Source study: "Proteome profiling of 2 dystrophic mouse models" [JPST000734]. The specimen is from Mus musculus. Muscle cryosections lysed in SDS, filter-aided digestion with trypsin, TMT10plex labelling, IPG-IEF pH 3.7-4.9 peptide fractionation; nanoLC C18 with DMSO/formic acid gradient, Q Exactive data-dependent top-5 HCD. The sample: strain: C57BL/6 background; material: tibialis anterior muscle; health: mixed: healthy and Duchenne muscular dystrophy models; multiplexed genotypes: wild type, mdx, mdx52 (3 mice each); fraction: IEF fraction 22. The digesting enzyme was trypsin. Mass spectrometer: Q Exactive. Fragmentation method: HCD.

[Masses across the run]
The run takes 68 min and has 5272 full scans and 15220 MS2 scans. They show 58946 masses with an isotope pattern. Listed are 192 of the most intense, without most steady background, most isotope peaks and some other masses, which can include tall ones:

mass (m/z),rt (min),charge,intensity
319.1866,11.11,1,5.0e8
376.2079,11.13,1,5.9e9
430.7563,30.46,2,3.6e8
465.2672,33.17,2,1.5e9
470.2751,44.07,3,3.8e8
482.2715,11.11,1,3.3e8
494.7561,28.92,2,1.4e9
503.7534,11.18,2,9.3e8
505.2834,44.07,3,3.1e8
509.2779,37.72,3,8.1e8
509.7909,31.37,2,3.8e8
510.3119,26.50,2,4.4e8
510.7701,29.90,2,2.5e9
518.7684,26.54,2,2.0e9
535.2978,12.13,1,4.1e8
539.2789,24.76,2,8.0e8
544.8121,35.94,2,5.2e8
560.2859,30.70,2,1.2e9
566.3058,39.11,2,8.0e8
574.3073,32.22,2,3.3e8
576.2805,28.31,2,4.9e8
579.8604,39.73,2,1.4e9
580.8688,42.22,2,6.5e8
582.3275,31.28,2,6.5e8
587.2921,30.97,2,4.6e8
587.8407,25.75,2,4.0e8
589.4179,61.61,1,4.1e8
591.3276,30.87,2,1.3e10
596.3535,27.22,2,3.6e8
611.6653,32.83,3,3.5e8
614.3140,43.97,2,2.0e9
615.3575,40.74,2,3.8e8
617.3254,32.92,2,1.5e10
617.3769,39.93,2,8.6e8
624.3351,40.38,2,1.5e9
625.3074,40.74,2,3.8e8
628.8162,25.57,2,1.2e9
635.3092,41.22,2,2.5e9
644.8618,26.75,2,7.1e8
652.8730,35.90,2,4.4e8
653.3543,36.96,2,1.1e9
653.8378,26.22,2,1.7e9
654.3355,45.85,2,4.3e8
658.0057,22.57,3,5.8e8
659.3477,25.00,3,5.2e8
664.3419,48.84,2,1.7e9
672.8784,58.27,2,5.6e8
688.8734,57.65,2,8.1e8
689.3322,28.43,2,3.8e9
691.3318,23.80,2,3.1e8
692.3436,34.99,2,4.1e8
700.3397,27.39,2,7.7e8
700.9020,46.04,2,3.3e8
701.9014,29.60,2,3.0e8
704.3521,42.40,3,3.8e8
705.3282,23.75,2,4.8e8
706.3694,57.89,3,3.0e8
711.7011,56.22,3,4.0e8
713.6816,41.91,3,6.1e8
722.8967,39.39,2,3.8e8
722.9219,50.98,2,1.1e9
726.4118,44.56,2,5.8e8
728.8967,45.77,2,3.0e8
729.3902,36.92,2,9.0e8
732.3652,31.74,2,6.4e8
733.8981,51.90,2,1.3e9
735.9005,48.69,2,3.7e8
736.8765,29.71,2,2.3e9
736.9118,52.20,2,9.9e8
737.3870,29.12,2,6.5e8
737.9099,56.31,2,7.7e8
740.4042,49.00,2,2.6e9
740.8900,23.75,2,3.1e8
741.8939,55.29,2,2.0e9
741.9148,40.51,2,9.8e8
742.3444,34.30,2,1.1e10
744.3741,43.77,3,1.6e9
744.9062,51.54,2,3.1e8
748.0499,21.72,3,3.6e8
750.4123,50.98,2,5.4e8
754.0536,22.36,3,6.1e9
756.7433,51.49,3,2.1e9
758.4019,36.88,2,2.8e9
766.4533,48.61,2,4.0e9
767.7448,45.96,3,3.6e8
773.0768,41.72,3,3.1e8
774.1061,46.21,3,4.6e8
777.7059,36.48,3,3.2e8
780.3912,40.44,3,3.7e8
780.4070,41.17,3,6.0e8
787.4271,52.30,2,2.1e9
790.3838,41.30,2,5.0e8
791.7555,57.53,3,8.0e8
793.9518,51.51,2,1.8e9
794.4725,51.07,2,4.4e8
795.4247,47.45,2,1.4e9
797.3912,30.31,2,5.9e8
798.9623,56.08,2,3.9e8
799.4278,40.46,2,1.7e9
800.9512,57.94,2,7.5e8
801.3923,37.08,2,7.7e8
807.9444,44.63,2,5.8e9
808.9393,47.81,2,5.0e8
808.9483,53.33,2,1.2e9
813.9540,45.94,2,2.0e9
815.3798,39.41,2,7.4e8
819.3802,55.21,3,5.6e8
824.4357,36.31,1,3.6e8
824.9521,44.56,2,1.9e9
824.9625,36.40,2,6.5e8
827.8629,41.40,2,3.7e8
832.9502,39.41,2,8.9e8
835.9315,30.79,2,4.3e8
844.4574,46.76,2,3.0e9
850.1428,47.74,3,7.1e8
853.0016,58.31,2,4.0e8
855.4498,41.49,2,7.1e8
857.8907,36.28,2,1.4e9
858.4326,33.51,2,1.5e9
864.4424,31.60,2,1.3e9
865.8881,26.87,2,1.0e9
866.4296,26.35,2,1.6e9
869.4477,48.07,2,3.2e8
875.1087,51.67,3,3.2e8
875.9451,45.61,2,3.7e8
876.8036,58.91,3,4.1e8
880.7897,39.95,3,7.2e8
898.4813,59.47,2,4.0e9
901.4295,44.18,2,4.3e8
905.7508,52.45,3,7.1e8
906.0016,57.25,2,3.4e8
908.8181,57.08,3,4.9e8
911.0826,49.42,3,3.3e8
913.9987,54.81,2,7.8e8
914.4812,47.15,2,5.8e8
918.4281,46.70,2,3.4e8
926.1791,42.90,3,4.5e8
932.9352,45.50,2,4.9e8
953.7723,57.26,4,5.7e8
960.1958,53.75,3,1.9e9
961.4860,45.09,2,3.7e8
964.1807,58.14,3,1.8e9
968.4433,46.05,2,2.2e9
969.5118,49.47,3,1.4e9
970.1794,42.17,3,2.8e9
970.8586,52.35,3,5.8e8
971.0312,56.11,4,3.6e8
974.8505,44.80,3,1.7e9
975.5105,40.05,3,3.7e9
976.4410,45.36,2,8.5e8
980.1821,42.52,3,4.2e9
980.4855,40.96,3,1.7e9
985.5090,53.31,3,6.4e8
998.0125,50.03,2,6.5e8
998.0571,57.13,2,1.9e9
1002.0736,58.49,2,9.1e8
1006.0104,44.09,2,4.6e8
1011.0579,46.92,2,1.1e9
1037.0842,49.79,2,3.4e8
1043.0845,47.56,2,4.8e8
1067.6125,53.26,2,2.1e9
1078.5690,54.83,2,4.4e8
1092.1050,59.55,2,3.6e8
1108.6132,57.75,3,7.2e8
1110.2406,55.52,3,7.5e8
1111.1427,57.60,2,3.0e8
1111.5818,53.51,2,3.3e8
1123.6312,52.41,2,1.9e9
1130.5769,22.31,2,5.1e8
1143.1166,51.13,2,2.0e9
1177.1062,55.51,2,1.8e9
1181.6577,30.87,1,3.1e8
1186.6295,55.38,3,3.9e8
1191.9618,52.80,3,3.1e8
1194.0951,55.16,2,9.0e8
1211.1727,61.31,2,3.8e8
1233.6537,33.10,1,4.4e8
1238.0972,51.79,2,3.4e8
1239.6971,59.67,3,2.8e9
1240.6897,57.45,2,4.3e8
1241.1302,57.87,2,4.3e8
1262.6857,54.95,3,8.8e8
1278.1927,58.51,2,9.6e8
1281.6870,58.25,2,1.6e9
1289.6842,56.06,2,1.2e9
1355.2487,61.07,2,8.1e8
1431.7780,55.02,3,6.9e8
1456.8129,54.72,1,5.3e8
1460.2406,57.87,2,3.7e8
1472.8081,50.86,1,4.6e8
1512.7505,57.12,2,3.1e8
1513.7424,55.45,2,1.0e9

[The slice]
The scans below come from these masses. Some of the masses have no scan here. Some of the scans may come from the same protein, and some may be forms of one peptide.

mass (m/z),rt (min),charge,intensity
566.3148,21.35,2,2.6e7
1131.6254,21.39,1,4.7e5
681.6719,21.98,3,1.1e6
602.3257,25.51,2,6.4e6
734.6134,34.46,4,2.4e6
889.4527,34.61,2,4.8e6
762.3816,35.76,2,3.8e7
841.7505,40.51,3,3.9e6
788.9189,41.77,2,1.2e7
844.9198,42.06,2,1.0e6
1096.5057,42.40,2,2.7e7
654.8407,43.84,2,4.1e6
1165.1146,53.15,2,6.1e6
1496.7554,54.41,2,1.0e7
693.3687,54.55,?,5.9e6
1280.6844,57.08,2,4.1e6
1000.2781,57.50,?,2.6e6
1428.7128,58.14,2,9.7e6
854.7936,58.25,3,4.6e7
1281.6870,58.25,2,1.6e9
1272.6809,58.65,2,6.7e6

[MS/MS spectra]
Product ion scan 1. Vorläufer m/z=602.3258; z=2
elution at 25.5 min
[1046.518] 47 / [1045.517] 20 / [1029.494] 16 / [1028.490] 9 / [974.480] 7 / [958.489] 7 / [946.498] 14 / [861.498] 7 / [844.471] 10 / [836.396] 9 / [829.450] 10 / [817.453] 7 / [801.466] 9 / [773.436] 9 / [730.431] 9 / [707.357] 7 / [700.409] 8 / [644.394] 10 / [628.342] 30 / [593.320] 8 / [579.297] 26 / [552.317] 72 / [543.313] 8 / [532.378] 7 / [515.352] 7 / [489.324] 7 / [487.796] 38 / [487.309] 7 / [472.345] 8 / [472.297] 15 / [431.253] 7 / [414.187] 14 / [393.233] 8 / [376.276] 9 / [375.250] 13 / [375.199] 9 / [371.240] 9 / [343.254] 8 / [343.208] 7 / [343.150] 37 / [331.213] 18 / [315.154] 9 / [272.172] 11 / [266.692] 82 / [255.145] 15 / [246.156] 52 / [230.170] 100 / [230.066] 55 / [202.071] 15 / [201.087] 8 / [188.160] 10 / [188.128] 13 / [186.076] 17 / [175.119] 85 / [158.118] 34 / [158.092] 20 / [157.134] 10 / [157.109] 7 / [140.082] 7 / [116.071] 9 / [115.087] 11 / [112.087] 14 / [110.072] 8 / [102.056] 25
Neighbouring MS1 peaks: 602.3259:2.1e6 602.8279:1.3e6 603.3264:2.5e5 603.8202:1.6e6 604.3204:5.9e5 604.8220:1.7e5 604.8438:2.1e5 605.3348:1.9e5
Suggested sequence: [+229.1629]-LEK[+100.0160]EEAR
How sure: fairly high
Source protein: cAMP-dependent protein kinase type I-alpha regulatory subunit (Prkar1a, Q9DBC7)
Interpreted peaks:
ion	m/z
immonium E	102.056
immonium R-NH3	112.087
y1-H2O	157.109
y1-NH3	158.092
y1	175.119
tag ion	230.170
y2	246.156
b1	343.254
y3	375.199
b2	472.297
parent-H2O++	593.320
b3	700.409
b4	829.450
b5	958.489

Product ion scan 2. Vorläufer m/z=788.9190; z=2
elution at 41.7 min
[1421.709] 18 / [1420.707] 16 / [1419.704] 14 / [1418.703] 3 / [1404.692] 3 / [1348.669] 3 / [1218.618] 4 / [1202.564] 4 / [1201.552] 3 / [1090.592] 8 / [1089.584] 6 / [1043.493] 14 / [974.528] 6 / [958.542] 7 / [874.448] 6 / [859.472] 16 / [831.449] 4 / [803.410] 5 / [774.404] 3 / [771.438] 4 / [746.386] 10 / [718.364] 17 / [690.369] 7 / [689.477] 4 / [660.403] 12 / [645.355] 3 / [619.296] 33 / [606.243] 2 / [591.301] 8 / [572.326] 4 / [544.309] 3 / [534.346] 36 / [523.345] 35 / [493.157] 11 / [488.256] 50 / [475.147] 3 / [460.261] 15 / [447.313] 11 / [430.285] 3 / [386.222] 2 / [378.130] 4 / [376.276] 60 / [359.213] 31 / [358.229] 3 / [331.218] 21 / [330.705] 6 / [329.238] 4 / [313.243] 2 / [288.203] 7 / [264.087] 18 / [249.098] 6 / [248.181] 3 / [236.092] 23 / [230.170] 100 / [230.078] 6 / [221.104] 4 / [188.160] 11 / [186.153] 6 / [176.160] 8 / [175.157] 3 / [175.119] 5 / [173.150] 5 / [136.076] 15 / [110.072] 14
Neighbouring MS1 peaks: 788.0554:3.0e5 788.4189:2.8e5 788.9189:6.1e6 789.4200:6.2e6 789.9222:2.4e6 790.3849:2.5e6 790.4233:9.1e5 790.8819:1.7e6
Suggested sequence: [+229.1629]-EEMVLD[-18.0106]DSAK[+229.1629]
How sure: low
Also possible: [+229.1629]-EEMVLDD[-18.0106]SAK[+229.1629] - low
The site of the modification is ambiguous.
Source protein: Sarcoplasmic/endoplasmic reticulum calcium ATPase 1 (Atp2a1, Q8R429)
Interpreted peaks, taking the likeliest candidate:
ion	m/z
tag ion	230.170
a1	331.218
b1	359.213
y1	376.276
y2-NH3	430.285
y2	447.313
a2	460.261
b2	488.256
y3	534.346
a3	591.301
b3	619.296
a4	690.369
b4	718.364
y5	746.386
b5	831.449
y6	859.472
y7	958.542
b7	1043.493
y8	1089.584
y8 M+1	1090.592
b9	1201.552
b9 M+1	1202.564
y9	1218.618

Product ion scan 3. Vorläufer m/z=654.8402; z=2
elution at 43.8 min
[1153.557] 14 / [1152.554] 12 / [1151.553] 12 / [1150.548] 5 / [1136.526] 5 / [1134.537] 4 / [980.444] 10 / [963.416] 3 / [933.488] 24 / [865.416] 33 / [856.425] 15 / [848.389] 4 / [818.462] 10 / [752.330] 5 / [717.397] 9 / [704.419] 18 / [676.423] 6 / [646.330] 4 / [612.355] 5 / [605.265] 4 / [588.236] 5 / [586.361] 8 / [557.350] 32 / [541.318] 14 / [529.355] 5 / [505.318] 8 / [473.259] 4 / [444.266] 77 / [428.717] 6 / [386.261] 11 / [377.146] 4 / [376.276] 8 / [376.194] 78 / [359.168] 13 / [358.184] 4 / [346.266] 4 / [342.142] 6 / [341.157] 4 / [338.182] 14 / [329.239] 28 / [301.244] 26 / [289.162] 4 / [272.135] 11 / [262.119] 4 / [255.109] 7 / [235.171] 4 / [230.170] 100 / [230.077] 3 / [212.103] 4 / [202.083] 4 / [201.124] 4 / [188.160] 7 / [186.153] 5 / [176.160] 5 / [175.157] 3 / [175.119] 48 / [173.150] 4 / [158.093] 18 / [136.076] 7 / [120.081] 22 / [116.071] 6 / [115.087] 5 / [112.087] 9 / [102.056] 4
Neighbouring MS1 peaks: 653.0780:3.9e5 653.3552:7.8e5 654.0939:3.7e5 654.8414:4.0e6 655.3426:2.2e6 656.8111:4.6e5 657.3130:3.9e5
Suggested sequence: [+229.1629]-VDLFNDSNR
How sure: high
Source protein: C2 domain-containing protein 5 (C2cd5, Q7TPS5)
Interpreted peaks:
ion	m/z
immonium R-NH3	112.087
immonium F	120.081
y1-NH3	158.093
y1	175.119
internal SN	202.083
internal ND	230.077
tag ion	230.170
internal FN	262.119
y2-NH3	272.135
y2	289.162
a1	301.244
b1	329.239
y3-H2O	358.184
y3-NH3	359.168
y3	376.194
internal FND	377.146
b2	444.266
a3	529.355
b3	557.350
y5-NH3	588.236
y5	605.265
parent-NH3++	646.330
a4	676.423
b4	704.419
y6	752.330
b5	818.462
y7-NH3	848.389
y7	865.416
b6	933.488
y8-NH3	963.416
y8	980.444

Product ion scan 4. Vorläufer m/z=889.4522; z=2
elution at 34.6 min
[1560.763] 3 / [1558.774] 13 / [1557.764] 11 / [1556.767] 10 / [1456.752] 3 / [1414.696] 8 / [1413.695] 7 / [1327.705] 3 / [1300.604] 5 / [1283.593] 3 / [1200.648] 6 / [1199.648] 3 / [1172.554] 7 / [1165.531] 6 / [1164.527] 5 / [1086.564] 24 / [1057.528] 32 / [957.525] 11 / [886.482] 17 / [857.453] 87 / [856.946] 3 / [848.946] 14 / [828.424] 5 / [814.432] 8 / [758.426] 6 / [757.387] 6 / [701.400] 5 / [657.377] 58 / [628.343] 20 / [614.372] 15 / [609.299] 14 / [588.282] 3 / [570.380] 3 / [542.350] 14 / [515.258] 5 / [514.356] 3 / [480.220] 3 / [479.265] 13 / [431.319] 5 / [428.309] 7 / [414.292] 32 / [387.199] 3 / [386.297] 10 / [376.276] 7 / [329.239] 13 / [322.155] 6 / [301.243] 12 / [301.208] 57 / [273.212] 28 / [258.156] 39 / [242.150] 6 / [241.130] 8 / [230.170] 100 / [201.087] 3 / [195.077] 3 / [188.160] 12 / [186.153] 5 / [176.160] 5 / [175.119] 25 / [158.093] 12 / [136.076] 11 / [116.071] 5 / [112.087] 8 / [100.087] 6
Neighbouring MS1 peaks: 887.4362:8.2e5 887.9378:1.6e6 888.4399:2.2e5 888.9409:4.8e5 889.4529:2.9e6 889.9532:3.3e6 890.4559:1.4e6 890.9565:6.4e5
Suggested sequence: [+229.1629]-ALQDTQAEIQEM[+15.9949]R
How sure: high
Source protein: Syncoilin (Sync, Q9EPM5)
Interpreted peaks:
ion	m/z
immonium R-NH3	112.087
y1-NH3	158.093
y1	175.119
tag ion	230.170
y2-CH4SO	258.156
a1	273.212
b1	301.208
y2	322.155
a2	386.297
y3-CH4SO	387.199
b2	414.292
a3	514.356
y4-CH4SO	515.258
b3	542.350
y5-CH4SO	628.343
b4	657.377
y6-CH4SO	757.387
b5	758.426
y7-CH4SO	828.424
parent-CH4SO++	857.453
b6	886.482
b7	957.525
y9-CH4SO	1057.528
b8	1086.564
y10-CH4SO	1172.554
b9	1199.648
b10	1327.705
y12-CH4SO	1413.695
y12-CH4SO M+1	1414.696
b11	1456.752

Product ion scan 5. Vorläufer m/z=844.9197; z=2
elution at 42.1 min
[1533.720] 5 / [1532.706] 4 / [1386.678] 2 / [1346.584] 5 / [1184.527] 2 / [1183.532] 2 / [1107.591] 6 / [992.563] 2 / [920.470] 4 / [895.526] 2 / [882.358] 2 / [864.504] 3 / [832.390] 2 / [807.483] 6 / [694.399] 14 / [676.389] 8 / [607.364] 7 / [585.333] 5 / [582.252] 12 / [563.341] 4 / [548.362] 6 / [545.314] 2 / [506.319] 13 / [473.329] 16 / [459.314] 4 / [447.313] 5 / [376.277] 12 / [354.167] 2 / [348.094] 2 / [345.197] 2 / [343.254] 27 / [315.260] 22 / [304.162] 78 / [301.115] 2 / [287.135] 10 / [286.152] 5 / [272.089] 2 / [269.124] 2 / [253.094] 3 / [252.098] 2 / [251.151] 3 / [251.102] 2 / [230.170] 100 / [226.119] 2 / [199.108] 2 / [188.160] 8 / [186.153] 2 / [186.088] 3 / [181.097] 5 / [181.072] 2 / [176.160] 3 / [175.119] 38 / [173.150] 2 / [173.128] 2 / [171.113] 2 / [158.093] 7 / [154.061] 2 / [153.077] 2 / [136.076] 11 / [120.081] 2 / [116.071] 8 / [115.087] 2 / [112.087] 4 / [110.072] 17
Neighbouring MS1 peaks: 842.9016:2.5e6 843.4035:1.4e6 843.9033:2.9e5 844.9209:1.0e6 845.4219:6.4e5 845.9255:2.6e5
Suggested sequence: none found

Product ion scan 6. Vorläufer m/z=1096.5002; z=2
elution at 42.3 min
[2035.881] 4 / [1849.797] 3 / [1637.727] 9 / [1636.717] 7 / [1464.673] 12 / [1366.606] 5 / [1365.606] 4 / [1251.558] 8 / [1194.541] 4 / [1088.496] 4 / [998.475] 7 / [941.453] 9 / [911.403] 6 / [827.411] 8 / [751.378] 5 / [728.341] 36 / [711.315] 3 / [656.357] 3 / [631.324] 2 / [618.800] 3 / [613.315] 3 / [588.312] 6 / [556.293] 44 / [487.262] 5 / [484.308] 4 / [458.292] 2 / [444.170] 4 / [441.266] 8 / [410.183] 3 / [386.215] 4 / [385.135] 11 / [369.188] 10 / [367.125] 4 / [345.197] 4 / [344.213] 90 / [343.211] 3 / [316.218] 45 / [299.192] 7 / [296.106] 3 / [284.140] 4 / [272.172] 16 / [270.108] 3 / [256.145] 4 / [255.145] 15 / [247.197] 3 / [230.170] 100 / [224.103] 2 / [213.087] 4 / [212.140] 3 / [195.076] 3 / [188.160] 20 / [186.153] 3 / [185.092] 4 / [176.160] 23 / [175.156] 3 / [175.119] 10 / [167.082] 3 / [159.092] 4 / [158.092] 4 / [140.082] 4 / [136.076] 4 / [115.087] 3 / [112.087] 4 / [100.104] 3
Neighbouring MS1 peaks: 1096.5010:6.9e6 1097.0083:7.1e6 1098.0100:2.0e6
Suggested sequence: [+229.1629]-NPDGDVNGPWC[+57.0215]YTTNPR
How sure: fairly high
Source protein: Plasminogen (Plg, P20918)
Interpreted peaks:
ion	m/z
immonium R-NH3	112.087
immonium Y	136.076
y1-NH3	158.092
immonium W	159.092
y1	175.119
internal PD-CO	185.092
internal PD	213.087
tag ion	230.170
y2-NH3	255.145
internal PW-CO	256.145
internal PDG	270.108
y2	272.172
internal PW	284.140
a1	316.218
b1	344.213
y3-NH3	369.188
internal PDGD	385.135
y3	386.215
b2	441.266
internal PWC[+57.0215]	444.170
y4	487.262
b3	556.293
y5	588.312
b4	613.315
b5-NH3	711.315
b5	728.341
y6	751.378
b6	827.411
y7	911.403
b7	941.453
b8	998.475
y9	1194.541
y10	1251.558
y11	1365.606
y11 M+1	1366.606
y12	1464.673
y14	1636.717
y14 M+1	1637.727

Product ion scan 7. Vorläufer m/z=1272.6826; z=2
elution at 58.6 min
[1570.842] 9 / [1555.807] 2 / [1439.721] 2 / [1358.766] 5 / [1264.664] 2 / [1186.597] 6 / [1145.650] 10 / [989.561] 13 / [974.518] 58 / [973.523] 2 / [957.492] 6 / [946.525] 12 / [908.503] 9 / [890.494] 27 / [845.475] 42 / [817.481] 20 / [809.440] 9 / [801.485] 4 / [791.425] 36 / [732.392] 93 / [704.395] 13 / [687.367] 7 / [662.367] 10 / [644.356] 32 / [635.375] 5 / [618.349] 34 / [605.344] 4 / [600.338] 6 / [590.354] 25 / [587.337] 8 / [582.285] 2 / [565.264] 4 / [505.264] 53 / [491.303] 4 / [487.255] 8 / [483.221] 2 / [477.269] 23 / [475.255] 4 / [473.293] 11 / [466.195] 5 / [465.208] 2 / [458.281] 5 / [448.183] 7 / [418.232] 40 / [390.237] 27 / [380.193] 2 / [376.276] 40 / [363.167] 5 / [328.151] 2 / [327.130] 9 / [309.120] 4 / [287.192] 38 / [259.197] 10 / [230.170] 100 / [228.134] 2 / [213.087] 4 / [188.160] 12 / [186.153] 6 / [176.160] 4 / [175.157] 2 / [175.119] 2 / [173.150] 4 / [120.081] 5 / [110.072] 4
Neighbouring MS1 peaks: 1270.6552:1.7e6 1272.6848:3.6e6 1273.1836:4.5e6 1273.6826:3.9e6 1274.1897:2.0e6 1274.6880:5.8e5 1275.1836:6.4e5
Suggested sequence: no peptide assigned

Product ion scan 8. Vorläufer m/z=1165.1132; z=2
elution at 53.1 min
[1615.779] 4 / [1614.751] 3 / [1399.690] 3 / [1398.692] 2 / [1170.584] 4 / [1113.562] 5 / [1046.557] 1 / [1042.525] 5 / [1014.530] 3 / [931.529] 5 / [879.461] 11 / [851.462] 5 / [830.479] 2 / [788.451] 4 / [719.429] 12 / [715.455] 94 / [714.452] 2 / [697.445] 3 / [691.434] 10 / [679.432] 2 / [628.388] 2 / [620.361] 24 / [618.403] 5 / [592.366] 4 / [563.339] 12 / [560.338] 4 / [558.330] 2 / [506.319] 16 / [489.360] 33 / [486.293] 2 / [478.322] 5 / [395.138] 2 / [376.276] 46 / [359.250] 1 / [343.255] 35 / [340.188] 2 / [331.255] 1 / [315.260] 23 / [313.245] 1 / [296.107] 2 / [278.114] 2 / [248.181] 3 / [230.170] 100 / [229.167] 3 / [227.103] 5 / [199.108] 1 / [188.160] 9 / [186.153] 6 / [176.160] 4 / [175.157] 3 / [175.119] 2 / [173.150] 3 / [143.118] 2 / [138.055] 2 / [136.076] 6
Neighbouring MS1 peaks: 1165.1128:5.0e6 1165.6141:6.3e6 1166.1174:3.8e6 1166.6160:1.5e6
Suggested sequence: [+229.1629]-LYGGVC[+57.0215]YAGIDTDPELK[+229.1629]
How sure: high
Source protein: Cytoplasmic polyadenylation element-binding protein 2 (Cpeb2, Q812E0) (or a close relative)
Interpreted peaks:
ion	m/z
immonium Y	136.076
internal PE-CO	199.108
internal PE	227.103
tag ion	230.170
internal YGG	278.114
a1	315.260
internal PEL	340.188
b1	343.255
y1-NH3	359.250
y1	376.276
internal C[+57.0215]YA	395.138
a2	478.322
y2	489.360
b2	506.319
b3	563.339
a4	592.366
y3	618.403
b4	620.361
a5	691.434
y4-H2O	697.445
y4	715.455
b5	719.429
y5	830.479
a6	851.462
b6	879.461
y6	931.529
a7	1014.530
b7	1042.525
y7	1046.557
b8	1113.562
b9	1170.584
b11	1398.692
b11 M+1	1399.690

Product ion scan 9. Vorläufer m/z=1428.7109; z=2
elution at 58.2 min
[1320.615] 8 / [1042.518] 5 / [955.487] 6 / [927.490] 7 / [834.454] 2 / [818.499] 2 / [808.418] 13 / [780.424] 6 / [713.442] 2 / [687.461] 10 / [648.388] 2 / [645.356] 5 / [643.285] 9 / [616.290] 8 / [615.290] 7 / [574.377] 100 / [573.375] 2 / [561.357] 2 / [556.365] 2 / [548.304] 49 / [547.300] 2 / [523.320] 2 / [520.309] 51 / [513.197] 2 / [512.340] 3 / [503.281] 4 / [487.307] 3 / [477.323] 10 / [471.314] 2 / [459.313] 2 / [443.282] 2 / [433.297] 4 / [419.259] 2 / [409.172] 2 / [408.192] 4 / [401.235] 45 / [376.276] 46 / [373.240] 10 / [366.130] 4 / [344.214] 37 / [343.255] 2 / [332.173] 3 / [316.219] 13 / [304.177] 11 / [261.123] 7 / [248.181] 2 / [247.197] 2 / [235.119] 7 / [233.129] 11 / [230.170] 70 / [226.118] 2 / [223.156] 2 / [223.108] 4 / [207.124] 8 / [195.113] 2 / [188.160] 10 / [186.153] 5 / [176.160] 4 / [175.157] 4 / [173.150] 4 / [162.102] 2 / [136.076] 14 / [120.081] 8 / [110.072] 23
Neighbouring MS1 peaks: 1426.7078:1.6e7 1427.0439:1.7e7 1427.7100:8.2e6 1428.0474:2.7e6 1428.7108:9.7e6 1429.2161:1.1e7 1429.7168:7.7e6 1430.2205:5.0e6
Suggested sequence: [+229.1629]-NGFPYFSYDLGSGDTSTMIPTK[+229.1629]
How sure: high
Source protein: Laminin subunit alpha-2 (Lama2, Q60675)
Interpreted peaks:
ion	m/z
immonium F	120.081
immonium Y	136.076
tag ion	230.170
internal PY-CO	233.129
internal PY	261.123
a1	316.219
b1	344.214
internal SYD	366.130
a2	373.240
y1	376.276
b2	401.235
internal FPY	408.192
y2-H2O	459.313
y2	477.323
internal FSYD	513.197
a3	520.309
b3	548.304
y3-H2O	556.365
y3	574.377
b4	645.356
y4	687.461
a5	780.424
b5	808.418
y5	818.499
a6	927.490
b6	955.487
b7	1042.518
b9	1320.615

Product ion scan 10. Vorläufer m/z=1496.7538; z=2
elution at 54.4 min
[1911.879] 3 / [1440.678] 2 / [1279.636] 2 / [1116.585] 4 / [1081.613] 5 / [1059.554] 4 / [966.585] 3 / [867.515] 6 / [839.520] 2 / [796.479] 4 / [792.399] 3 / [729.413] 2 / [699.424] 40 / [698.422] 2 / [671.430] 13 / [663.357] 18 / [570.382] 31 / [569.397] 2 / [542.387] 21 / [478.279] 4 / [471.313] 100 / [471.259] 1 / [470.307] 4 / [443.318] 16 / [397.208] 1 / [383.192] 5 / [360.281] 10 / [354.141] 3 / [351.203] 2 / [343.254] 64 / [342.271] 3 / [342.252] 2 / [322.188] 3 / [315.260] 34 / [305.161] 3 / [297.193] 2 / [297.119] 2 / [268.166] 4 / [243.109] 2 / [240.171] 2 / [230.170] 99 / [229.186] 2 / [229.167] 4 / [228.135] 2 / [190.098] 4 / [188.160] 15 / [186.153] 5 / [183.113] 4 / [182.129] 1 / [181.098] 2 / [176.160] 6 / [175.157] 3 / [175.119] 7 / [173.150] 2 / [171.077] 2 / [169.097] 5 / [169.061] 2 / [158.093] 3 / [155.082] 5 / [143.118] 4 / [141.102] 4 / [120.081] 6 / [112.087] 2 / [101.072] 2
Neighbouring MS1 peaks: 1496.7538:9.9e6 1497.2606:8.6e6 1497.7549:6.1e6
Suggested sequence: [+229.1629]-LQVEPAVDTSGVQC[+57.0215]YGPGIEGQGVFR
How sure: high
Source protein: Filamin-A (Flna, Q8BTM8)
Interpreted peaks:
ion	m/z
immonium Q	101.072
immonium R-NH3	112.087
immonium F	120.081
internal PA-CO	141.102
internal GP	155.082
y1-NH3	158.093
internal PA	169.097
y1	175.119
internal QV	228.135
tag ion	230.170
internal GQG	243.109
internal PAV	268.166
y2-NH3	305.161
a1	315.260
y2	322.188
b1	343.254
internal PAVD	383.192
internal VEPA	397.208
a2	443.318
b2	471.313
y4	478.279
a3	542.387
b3	570.382
y6	663.357
a4	671.430
b4	699.424
y7	792.399
b5	796.479
a6	839.520
b6	867.515
b7	966.585
y10	1059.554
b8	1081.613
y11	1116.585
y12	1279.636

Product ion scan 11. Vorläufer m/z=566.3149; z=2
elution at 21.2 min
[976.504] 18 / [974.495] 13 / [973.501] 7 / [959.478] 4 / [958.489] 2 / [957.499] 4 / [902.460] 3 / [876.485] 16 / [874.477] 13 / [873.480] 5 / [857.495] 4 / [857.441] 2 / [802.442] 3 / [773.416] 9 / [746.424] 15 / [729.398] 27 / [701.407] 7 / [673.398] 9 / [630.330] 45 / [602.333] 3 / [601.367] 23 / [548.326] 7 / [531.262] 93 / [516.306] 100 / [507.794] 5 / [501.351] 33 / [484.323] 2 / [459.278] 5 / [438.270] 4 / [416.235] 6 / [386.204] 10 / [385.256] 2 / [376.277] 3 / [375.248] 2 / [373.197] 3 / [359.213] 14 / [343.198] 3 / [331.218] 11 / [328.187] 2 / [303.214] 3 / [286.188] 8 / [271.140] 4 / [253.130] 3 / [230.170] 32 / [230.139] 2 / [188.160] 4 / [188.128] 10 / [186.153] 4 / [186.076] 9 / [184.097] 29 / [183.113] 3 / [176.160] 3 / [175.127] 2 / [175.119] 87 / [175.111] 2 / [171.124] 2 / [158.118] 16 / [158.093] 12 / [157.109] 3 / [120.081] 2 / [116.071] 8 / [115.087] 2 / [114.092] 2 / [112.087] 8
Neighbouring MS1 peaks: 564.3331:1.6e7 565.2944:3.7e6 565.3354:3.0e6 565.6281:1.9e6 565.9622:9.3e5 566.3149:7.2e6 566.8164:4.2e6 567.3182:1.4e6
Suggested sequence: [+229.1629]-EGDVVK[+100.0160]R
How sure: fairly high
Source protein: ATP synthase F(1) complex subunit alpha, mitochondrial (Atp5f1a, Q03265)
Interpreted peaks:
ion	m/z
immonium R-NH3	112.087
y1-H2O	157.109
y1-NH3	158.093
y1	175.119
tag ion	230.170
internal VK[+100.0160]	328.187
a1	331.218
b1	359.213
y2-NH3	386.204
b2	416.235
b3	531.262
y4	601.367
a4	602.333
b4	630.330
a5	701.407
b5	729.398
y6	773.416

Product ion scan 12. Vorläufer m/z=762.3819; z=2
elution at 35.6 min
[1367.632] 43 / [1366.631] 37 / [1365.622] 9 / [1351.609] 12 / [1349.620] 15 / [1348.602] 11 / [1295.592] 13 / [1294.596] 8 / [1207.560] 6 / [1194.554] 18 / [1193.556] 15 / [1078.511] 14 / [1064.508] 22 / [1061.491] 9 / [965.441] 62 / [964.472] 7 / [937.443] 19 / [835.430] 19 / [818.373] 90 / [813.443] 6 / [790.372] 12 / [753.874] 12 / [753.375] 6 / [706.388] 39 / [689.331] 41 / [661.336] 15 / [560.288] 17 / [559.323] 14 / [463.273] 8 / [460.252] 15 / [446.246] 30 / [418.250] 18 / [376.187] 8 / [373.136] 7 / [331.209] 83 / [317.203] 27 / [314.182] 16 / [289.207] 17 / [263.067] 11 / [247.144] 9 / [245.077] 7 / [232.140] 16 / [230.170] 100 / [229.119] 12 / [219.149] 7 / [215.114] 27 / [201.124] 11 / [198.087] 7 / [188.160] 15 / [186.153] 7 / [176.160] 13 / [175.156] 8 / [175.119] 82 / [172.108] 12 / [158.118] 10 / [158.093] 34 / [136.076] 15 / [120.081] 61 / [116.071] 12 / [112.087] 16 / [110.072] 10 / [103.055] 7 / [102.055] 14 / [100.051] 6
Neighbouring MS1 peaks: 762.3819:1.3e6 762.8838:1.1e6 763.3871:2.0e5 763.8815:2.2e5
Suggested sequence: [+229.1629]-SENEEFVEVGR
How sure: high
Source protein: cAMP-dependent protein kinase type I-alpha regulatory subunit (Prkar1a, Q9DBC7)
Interpreted peaks:
ion	m/z
immonium E	102.055
immonium R-NH3	112.087
immonium F	120.081
y1-NH3	158.093
y1	175.119
internal VE-CO	201.124
y2-NH3	215.114
internal FV-CO	219.149
internal VE	229.119
tag ion	230.170
y2	232.140
internal FV	247.144
a1	289.207
y3-NH3	314.182
b1	317.203
y3	331.209
internal ENE	373.136
internal EFV	376.187
a2	418.250
b2	446.246
y4	460.252
y5	559.323
b3	560.288
a4	661.336
b4	689.331
y6	706.388
parent-H2O++	753.375
parent-NH3++	753.874
b5	818.373
y7	835.430
a6	937.443
y8	964.472
b6	965.441
y9-NH3	1061.491
b7	1064.508
y9	1078.511
b8	1193.556
b8 M+1	1194.554
y10	1207.560

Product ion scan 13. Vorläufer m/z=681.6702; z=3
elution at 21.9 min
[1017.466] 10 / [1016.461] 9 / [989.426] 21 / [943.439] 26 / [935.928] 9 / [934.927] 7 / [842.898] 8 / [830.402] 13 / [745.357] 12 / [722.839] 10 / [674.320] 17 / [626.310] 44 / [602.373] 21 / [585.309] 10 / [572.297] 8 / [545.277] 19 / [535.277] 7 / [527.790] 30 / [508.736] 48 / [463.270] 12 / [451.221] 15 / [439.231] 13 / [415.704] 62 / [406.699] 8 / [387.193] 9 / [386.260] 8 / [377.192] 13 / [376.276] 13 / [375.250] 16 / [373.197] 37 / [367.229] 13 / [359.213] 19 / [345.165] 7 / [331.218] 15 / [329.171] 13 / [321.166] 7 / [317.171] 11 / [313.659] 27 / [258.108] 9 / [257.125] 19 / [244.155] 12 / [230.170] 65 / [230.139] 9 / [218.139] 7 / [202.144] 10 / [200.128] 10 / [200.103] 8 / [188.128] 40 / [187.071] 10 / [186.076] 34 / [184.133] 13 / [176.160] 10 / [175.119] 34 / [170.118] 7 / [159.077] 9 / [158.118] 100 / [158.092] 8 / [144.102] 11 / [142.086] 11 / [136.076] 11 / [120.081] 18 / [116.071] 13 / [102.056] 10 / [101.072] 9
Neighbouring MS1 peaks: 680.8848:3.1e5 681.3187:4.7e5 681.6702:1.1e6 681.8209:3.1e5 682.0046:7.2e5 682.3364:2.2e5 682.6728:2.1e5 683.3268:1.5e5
Suggested sequence: [+229.1629]-EGEEAEDEK[+229.1629]ETYR
How sure: high
Source protein: Trem-like transcript 1 protein (Treml1, Q8K558)
Interpreted peaks:
ion	m/z
immonium E	102.056
immonium Y	136.076
y1-NH3	158.092
y1	175.119
tag ion	230.170
a1	331.218
b1	359.213
y3	439.231
y5++	463.270
y6++	527.790
b3	545.277
y7++	585.309
b4	674.320
b5	745.357
y12++	842.898
b7	989.426

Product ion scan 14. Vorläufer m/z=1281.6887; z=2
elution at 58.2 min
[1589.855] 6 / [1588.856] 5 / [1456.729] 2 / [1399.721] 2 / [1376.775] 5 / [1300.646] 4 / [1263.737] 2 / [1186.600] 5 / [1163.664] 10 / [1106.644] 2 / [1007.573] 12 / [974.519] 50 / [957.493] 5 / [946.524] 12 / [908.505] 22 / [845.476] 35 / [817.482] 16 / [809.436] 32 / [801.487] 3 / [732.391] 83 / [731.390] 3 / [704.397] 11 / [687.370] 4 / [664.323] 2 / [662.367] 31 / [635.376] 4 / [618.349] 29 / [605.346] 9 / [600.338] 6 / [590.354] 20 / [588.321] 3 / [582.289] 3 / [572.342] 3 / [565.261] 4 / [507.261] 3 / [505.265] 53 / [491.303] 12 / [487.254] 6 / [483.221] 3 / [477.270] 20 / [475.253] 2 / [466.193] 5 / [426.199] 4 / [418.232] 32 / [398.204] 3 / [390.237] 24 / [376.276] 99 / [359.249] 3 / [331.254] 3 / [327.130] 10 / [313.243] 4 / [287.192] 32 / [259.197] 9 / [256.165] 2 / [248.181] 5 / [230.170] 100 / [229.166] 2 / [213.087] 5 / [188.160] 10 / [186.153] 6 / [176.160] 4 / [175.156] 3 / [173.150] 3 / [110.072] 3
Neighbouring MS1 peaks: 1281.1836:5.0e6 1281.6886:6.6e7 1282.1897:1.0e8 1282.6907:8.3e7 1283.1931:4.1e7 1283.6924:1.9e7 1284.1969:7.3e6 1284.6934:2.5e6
Suggested sequence: [+229.1629]-GMSLNLEPDNVGVVVFGNDK[+229.1629]
How sure: high
Source protein: ATP synthase F(1) complex subunit alpha, mitochondrial (Atp5f1a, Q03265)
Interpreted peaks:
ion	m/z
internal PD	213.087
tag ion	230.170
internal VGV	256.165
a1	259.197
b1	287.192
internal PDN	327.130
y1-NH3	359.249
y1	376.276
a2	390.237
b2	418.232
internal PDNV	426.199
a3	477.270
internal PDNVG	483.221
b3-H2O	487.254
y2	491.303
b3	505.265
internal PDNVGV	582.289
y3-NH3	588.321
a4	590.354
b4-H2O	600.338
y3	605.346
b4	618.349
y4	662.367
a5	704.397
b5	732.391
y5	809.436
a6	817.482
b6	845.476
y6	908.505
a7	946.524
b7-NH3	957.493
b7	974.519
y7	1007.573
y8	1106.644
y9	1163.664
b9	1186.600
b10	1300.646
y11	1376.775
b11	1399.721
b12	1456.729
y13	1588.856
y13 M+1	1589.855

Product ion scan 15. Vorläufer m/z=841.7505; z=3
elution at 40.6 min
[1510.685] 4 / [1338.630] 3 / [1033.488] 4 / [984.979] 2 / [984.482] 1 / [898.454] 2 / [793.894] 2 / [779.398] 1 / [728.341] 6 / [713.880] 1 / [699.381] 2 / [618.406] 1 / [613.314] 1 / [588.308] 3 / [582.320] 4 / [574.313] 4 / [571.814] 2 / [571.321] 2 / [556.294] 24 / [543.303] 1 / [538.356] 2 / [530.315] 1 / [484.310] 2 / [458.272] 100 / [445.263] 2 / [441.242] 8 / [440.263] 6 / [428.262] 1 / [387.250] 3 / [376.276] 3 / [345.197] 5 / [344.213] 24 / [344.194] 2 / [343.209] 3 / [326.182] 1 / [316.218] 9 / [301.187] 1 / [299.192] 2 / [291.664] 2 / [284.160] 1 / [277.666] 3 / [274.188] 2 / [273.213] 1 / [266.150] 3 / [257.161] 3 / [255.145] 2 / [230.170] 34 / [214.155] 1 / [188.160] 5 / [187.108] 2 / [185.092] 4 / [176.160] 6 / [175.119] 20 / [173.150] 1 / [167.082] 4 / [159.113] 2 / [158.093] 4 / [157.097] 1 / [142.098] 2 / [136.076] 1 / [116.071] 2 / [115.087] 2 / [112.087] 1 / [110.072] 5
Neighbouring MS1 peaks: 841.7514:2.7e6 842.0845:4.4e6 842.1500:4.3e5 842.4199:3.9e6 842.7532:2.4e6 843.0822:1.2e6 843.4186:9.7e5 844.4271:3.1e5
Suggested sequence: [+229.1629]-NPDGDK[+229.1629]GPWC[+57.0215]YTTDPSVR
How sure: high
Source protein: Plasminogen (Plg, P20918)
Interpreted peaks:
ion	m/z
immonium R-NH3	112.087
immonium Y	136.076
internal PS-CO	157.097
y1-NH3	158.093
internal SV-CO	159.113
internal PS-H2O	167.082
y1	175.119
internal PS	185.092
internal SV	187.108
tag ion	230.170
y2-NH3	257.161
internal PSV-H2O	266.150
y2	274.188
internal PSV	284.160
a1	316.218
y3-H2O	343.209
y3-NH3	344.194
b1	344.213
y4-H2O	440.263
y4-NH3	441.242
y4	458.272
internal GDK[+229.1629]	530.315
b6++	543.303
b3	556.294
b7++	571.814
b4	613.314
b5	728.341
y13++	898.454
y15++	984.482
y15++ M+1	984.979
b14++	1033.488

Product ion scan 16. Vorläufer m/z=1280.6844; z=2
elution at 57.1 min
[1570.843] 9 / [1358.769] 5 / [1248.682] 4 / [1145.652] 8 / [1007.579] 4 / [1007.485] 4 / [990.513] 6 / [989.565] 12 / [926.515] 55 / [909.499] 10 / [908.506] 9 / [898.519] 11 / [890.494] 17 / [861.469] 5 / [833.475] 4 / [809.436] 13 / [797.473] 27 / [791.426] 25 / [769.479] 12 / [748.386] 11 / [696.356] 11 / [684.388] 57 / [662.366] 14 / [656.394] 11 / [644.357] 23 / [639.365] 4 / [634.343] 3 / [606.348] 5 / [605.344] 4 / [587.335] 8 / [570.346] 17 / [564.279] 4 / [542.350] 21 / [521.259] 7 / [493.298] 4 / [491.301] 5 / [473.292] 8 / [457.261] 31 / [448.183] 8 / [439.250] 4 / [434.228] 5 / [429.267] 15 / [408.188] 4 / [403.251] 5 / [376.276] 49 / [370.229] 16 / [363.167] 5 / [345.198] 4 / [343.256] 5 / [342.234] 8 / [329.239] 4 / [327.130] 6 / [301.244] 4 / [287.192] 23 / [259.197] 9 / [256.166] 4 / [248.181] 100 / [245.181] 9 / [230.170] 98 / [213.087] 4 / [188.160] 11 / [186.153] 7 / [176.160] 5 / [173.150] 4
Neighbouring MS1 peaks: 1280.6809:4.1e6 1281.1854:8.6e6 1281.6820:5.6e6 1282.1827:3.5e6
Suggested sequence: unassigned

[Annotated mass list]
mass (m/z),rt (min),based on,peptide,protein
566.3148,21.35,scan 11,[+229.1629]-EGDVVK[+100.0160]R,Atp5f1a
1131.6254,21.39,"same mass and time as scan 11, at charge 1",[+229.1629]-EGDVVK[+100.0160]R,Atp5f1a
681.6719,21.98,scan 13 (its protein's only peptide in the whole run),[+229.1629]-EGEEAEDEK[+229.1629]ETYR,Treml1 (rests on one peptide)
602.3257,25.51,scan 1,[+229.1629]-LEK[+100.0160]EEAR,Prkar1a
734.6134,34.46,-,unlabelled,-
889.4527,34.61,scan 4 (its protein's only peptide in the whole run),[+229.1629]-ALQDTQAEIQEM[+15.9949]R,Sync (rests on one peptide)
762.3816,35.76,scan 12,[+229.1629]-SENEEFVEVGR,Prkar1a
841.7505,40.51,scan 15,[+229.1629]-NPDGDK[+229.1629]GPWC[+57.0215]YTTDPSVR,Plg
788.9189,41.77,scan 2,[+229.1629]-EEMVLD[-18.0106]DSAK[+229.1629] (site uncertain),Atp2a1
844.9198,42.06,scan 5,unlabelled,-
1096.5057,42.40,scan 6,[+229.1629]-NPDGDVNGPWC[+57.0215]YTTNPR,Plg
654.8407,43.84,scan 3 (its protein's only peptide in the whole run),[+229.1629]-VDLFNDSNR,C2cd5 (rests on one peptide)
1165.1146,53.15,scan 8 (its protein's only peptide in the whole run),[+229.1629]-LYGGVC[+57.0215]YAGIDTDPELK[+229.1629],Cpeb2 (or a close relative) (rests on one peptide)
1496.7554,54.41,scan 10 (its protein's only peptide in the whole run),[+229.1629]-LQVEPAVDTSGVQC[+57.0215]YGPGIEGQGVFR,Flna (rests on one peptide)
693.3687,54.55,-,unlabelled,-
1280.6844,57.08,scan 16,unlabelled,-
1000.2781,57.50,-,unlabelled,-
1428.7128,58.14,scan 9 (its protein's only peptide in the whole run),[+229.1629]-NGFPYFSYDLGSGDTSTMIPTK[+229.1629],Lama2 (rests on one peptide)
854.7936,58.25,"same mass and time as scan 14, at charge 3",[+229.1629]-GMSLNLEPDNVGVVVFGNDK[+229.1629],Atp5f1a
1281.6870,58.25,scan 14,[+229.1629]-GMSLNLEPDNVGVVVFGNDK[+229.1629],Atp5f1a
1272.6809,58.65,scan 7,unlabelled,-

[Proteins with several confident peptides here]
- Scans 1 and 12: 2 peptides of cAMP-dependent protein kinase type I-alpha regulatory subunit (Prkar1a, Q9DBC7). These scans cover residues 57-63 and 307-317 of its 381 residues.
- Scans 6 and 15: 2 peptides of Plasminogen (Plg, P20918). These scans cover residues 428-445 and 533-549 of its 812 residues.
- Scans 11 and 14: 2 peptides of ATP synthase F(1) complex subunit alpha, mitochondrial (Atp5f1a, Q03265). These scans cover residues 104-123 and 127-133 of its 553 residues.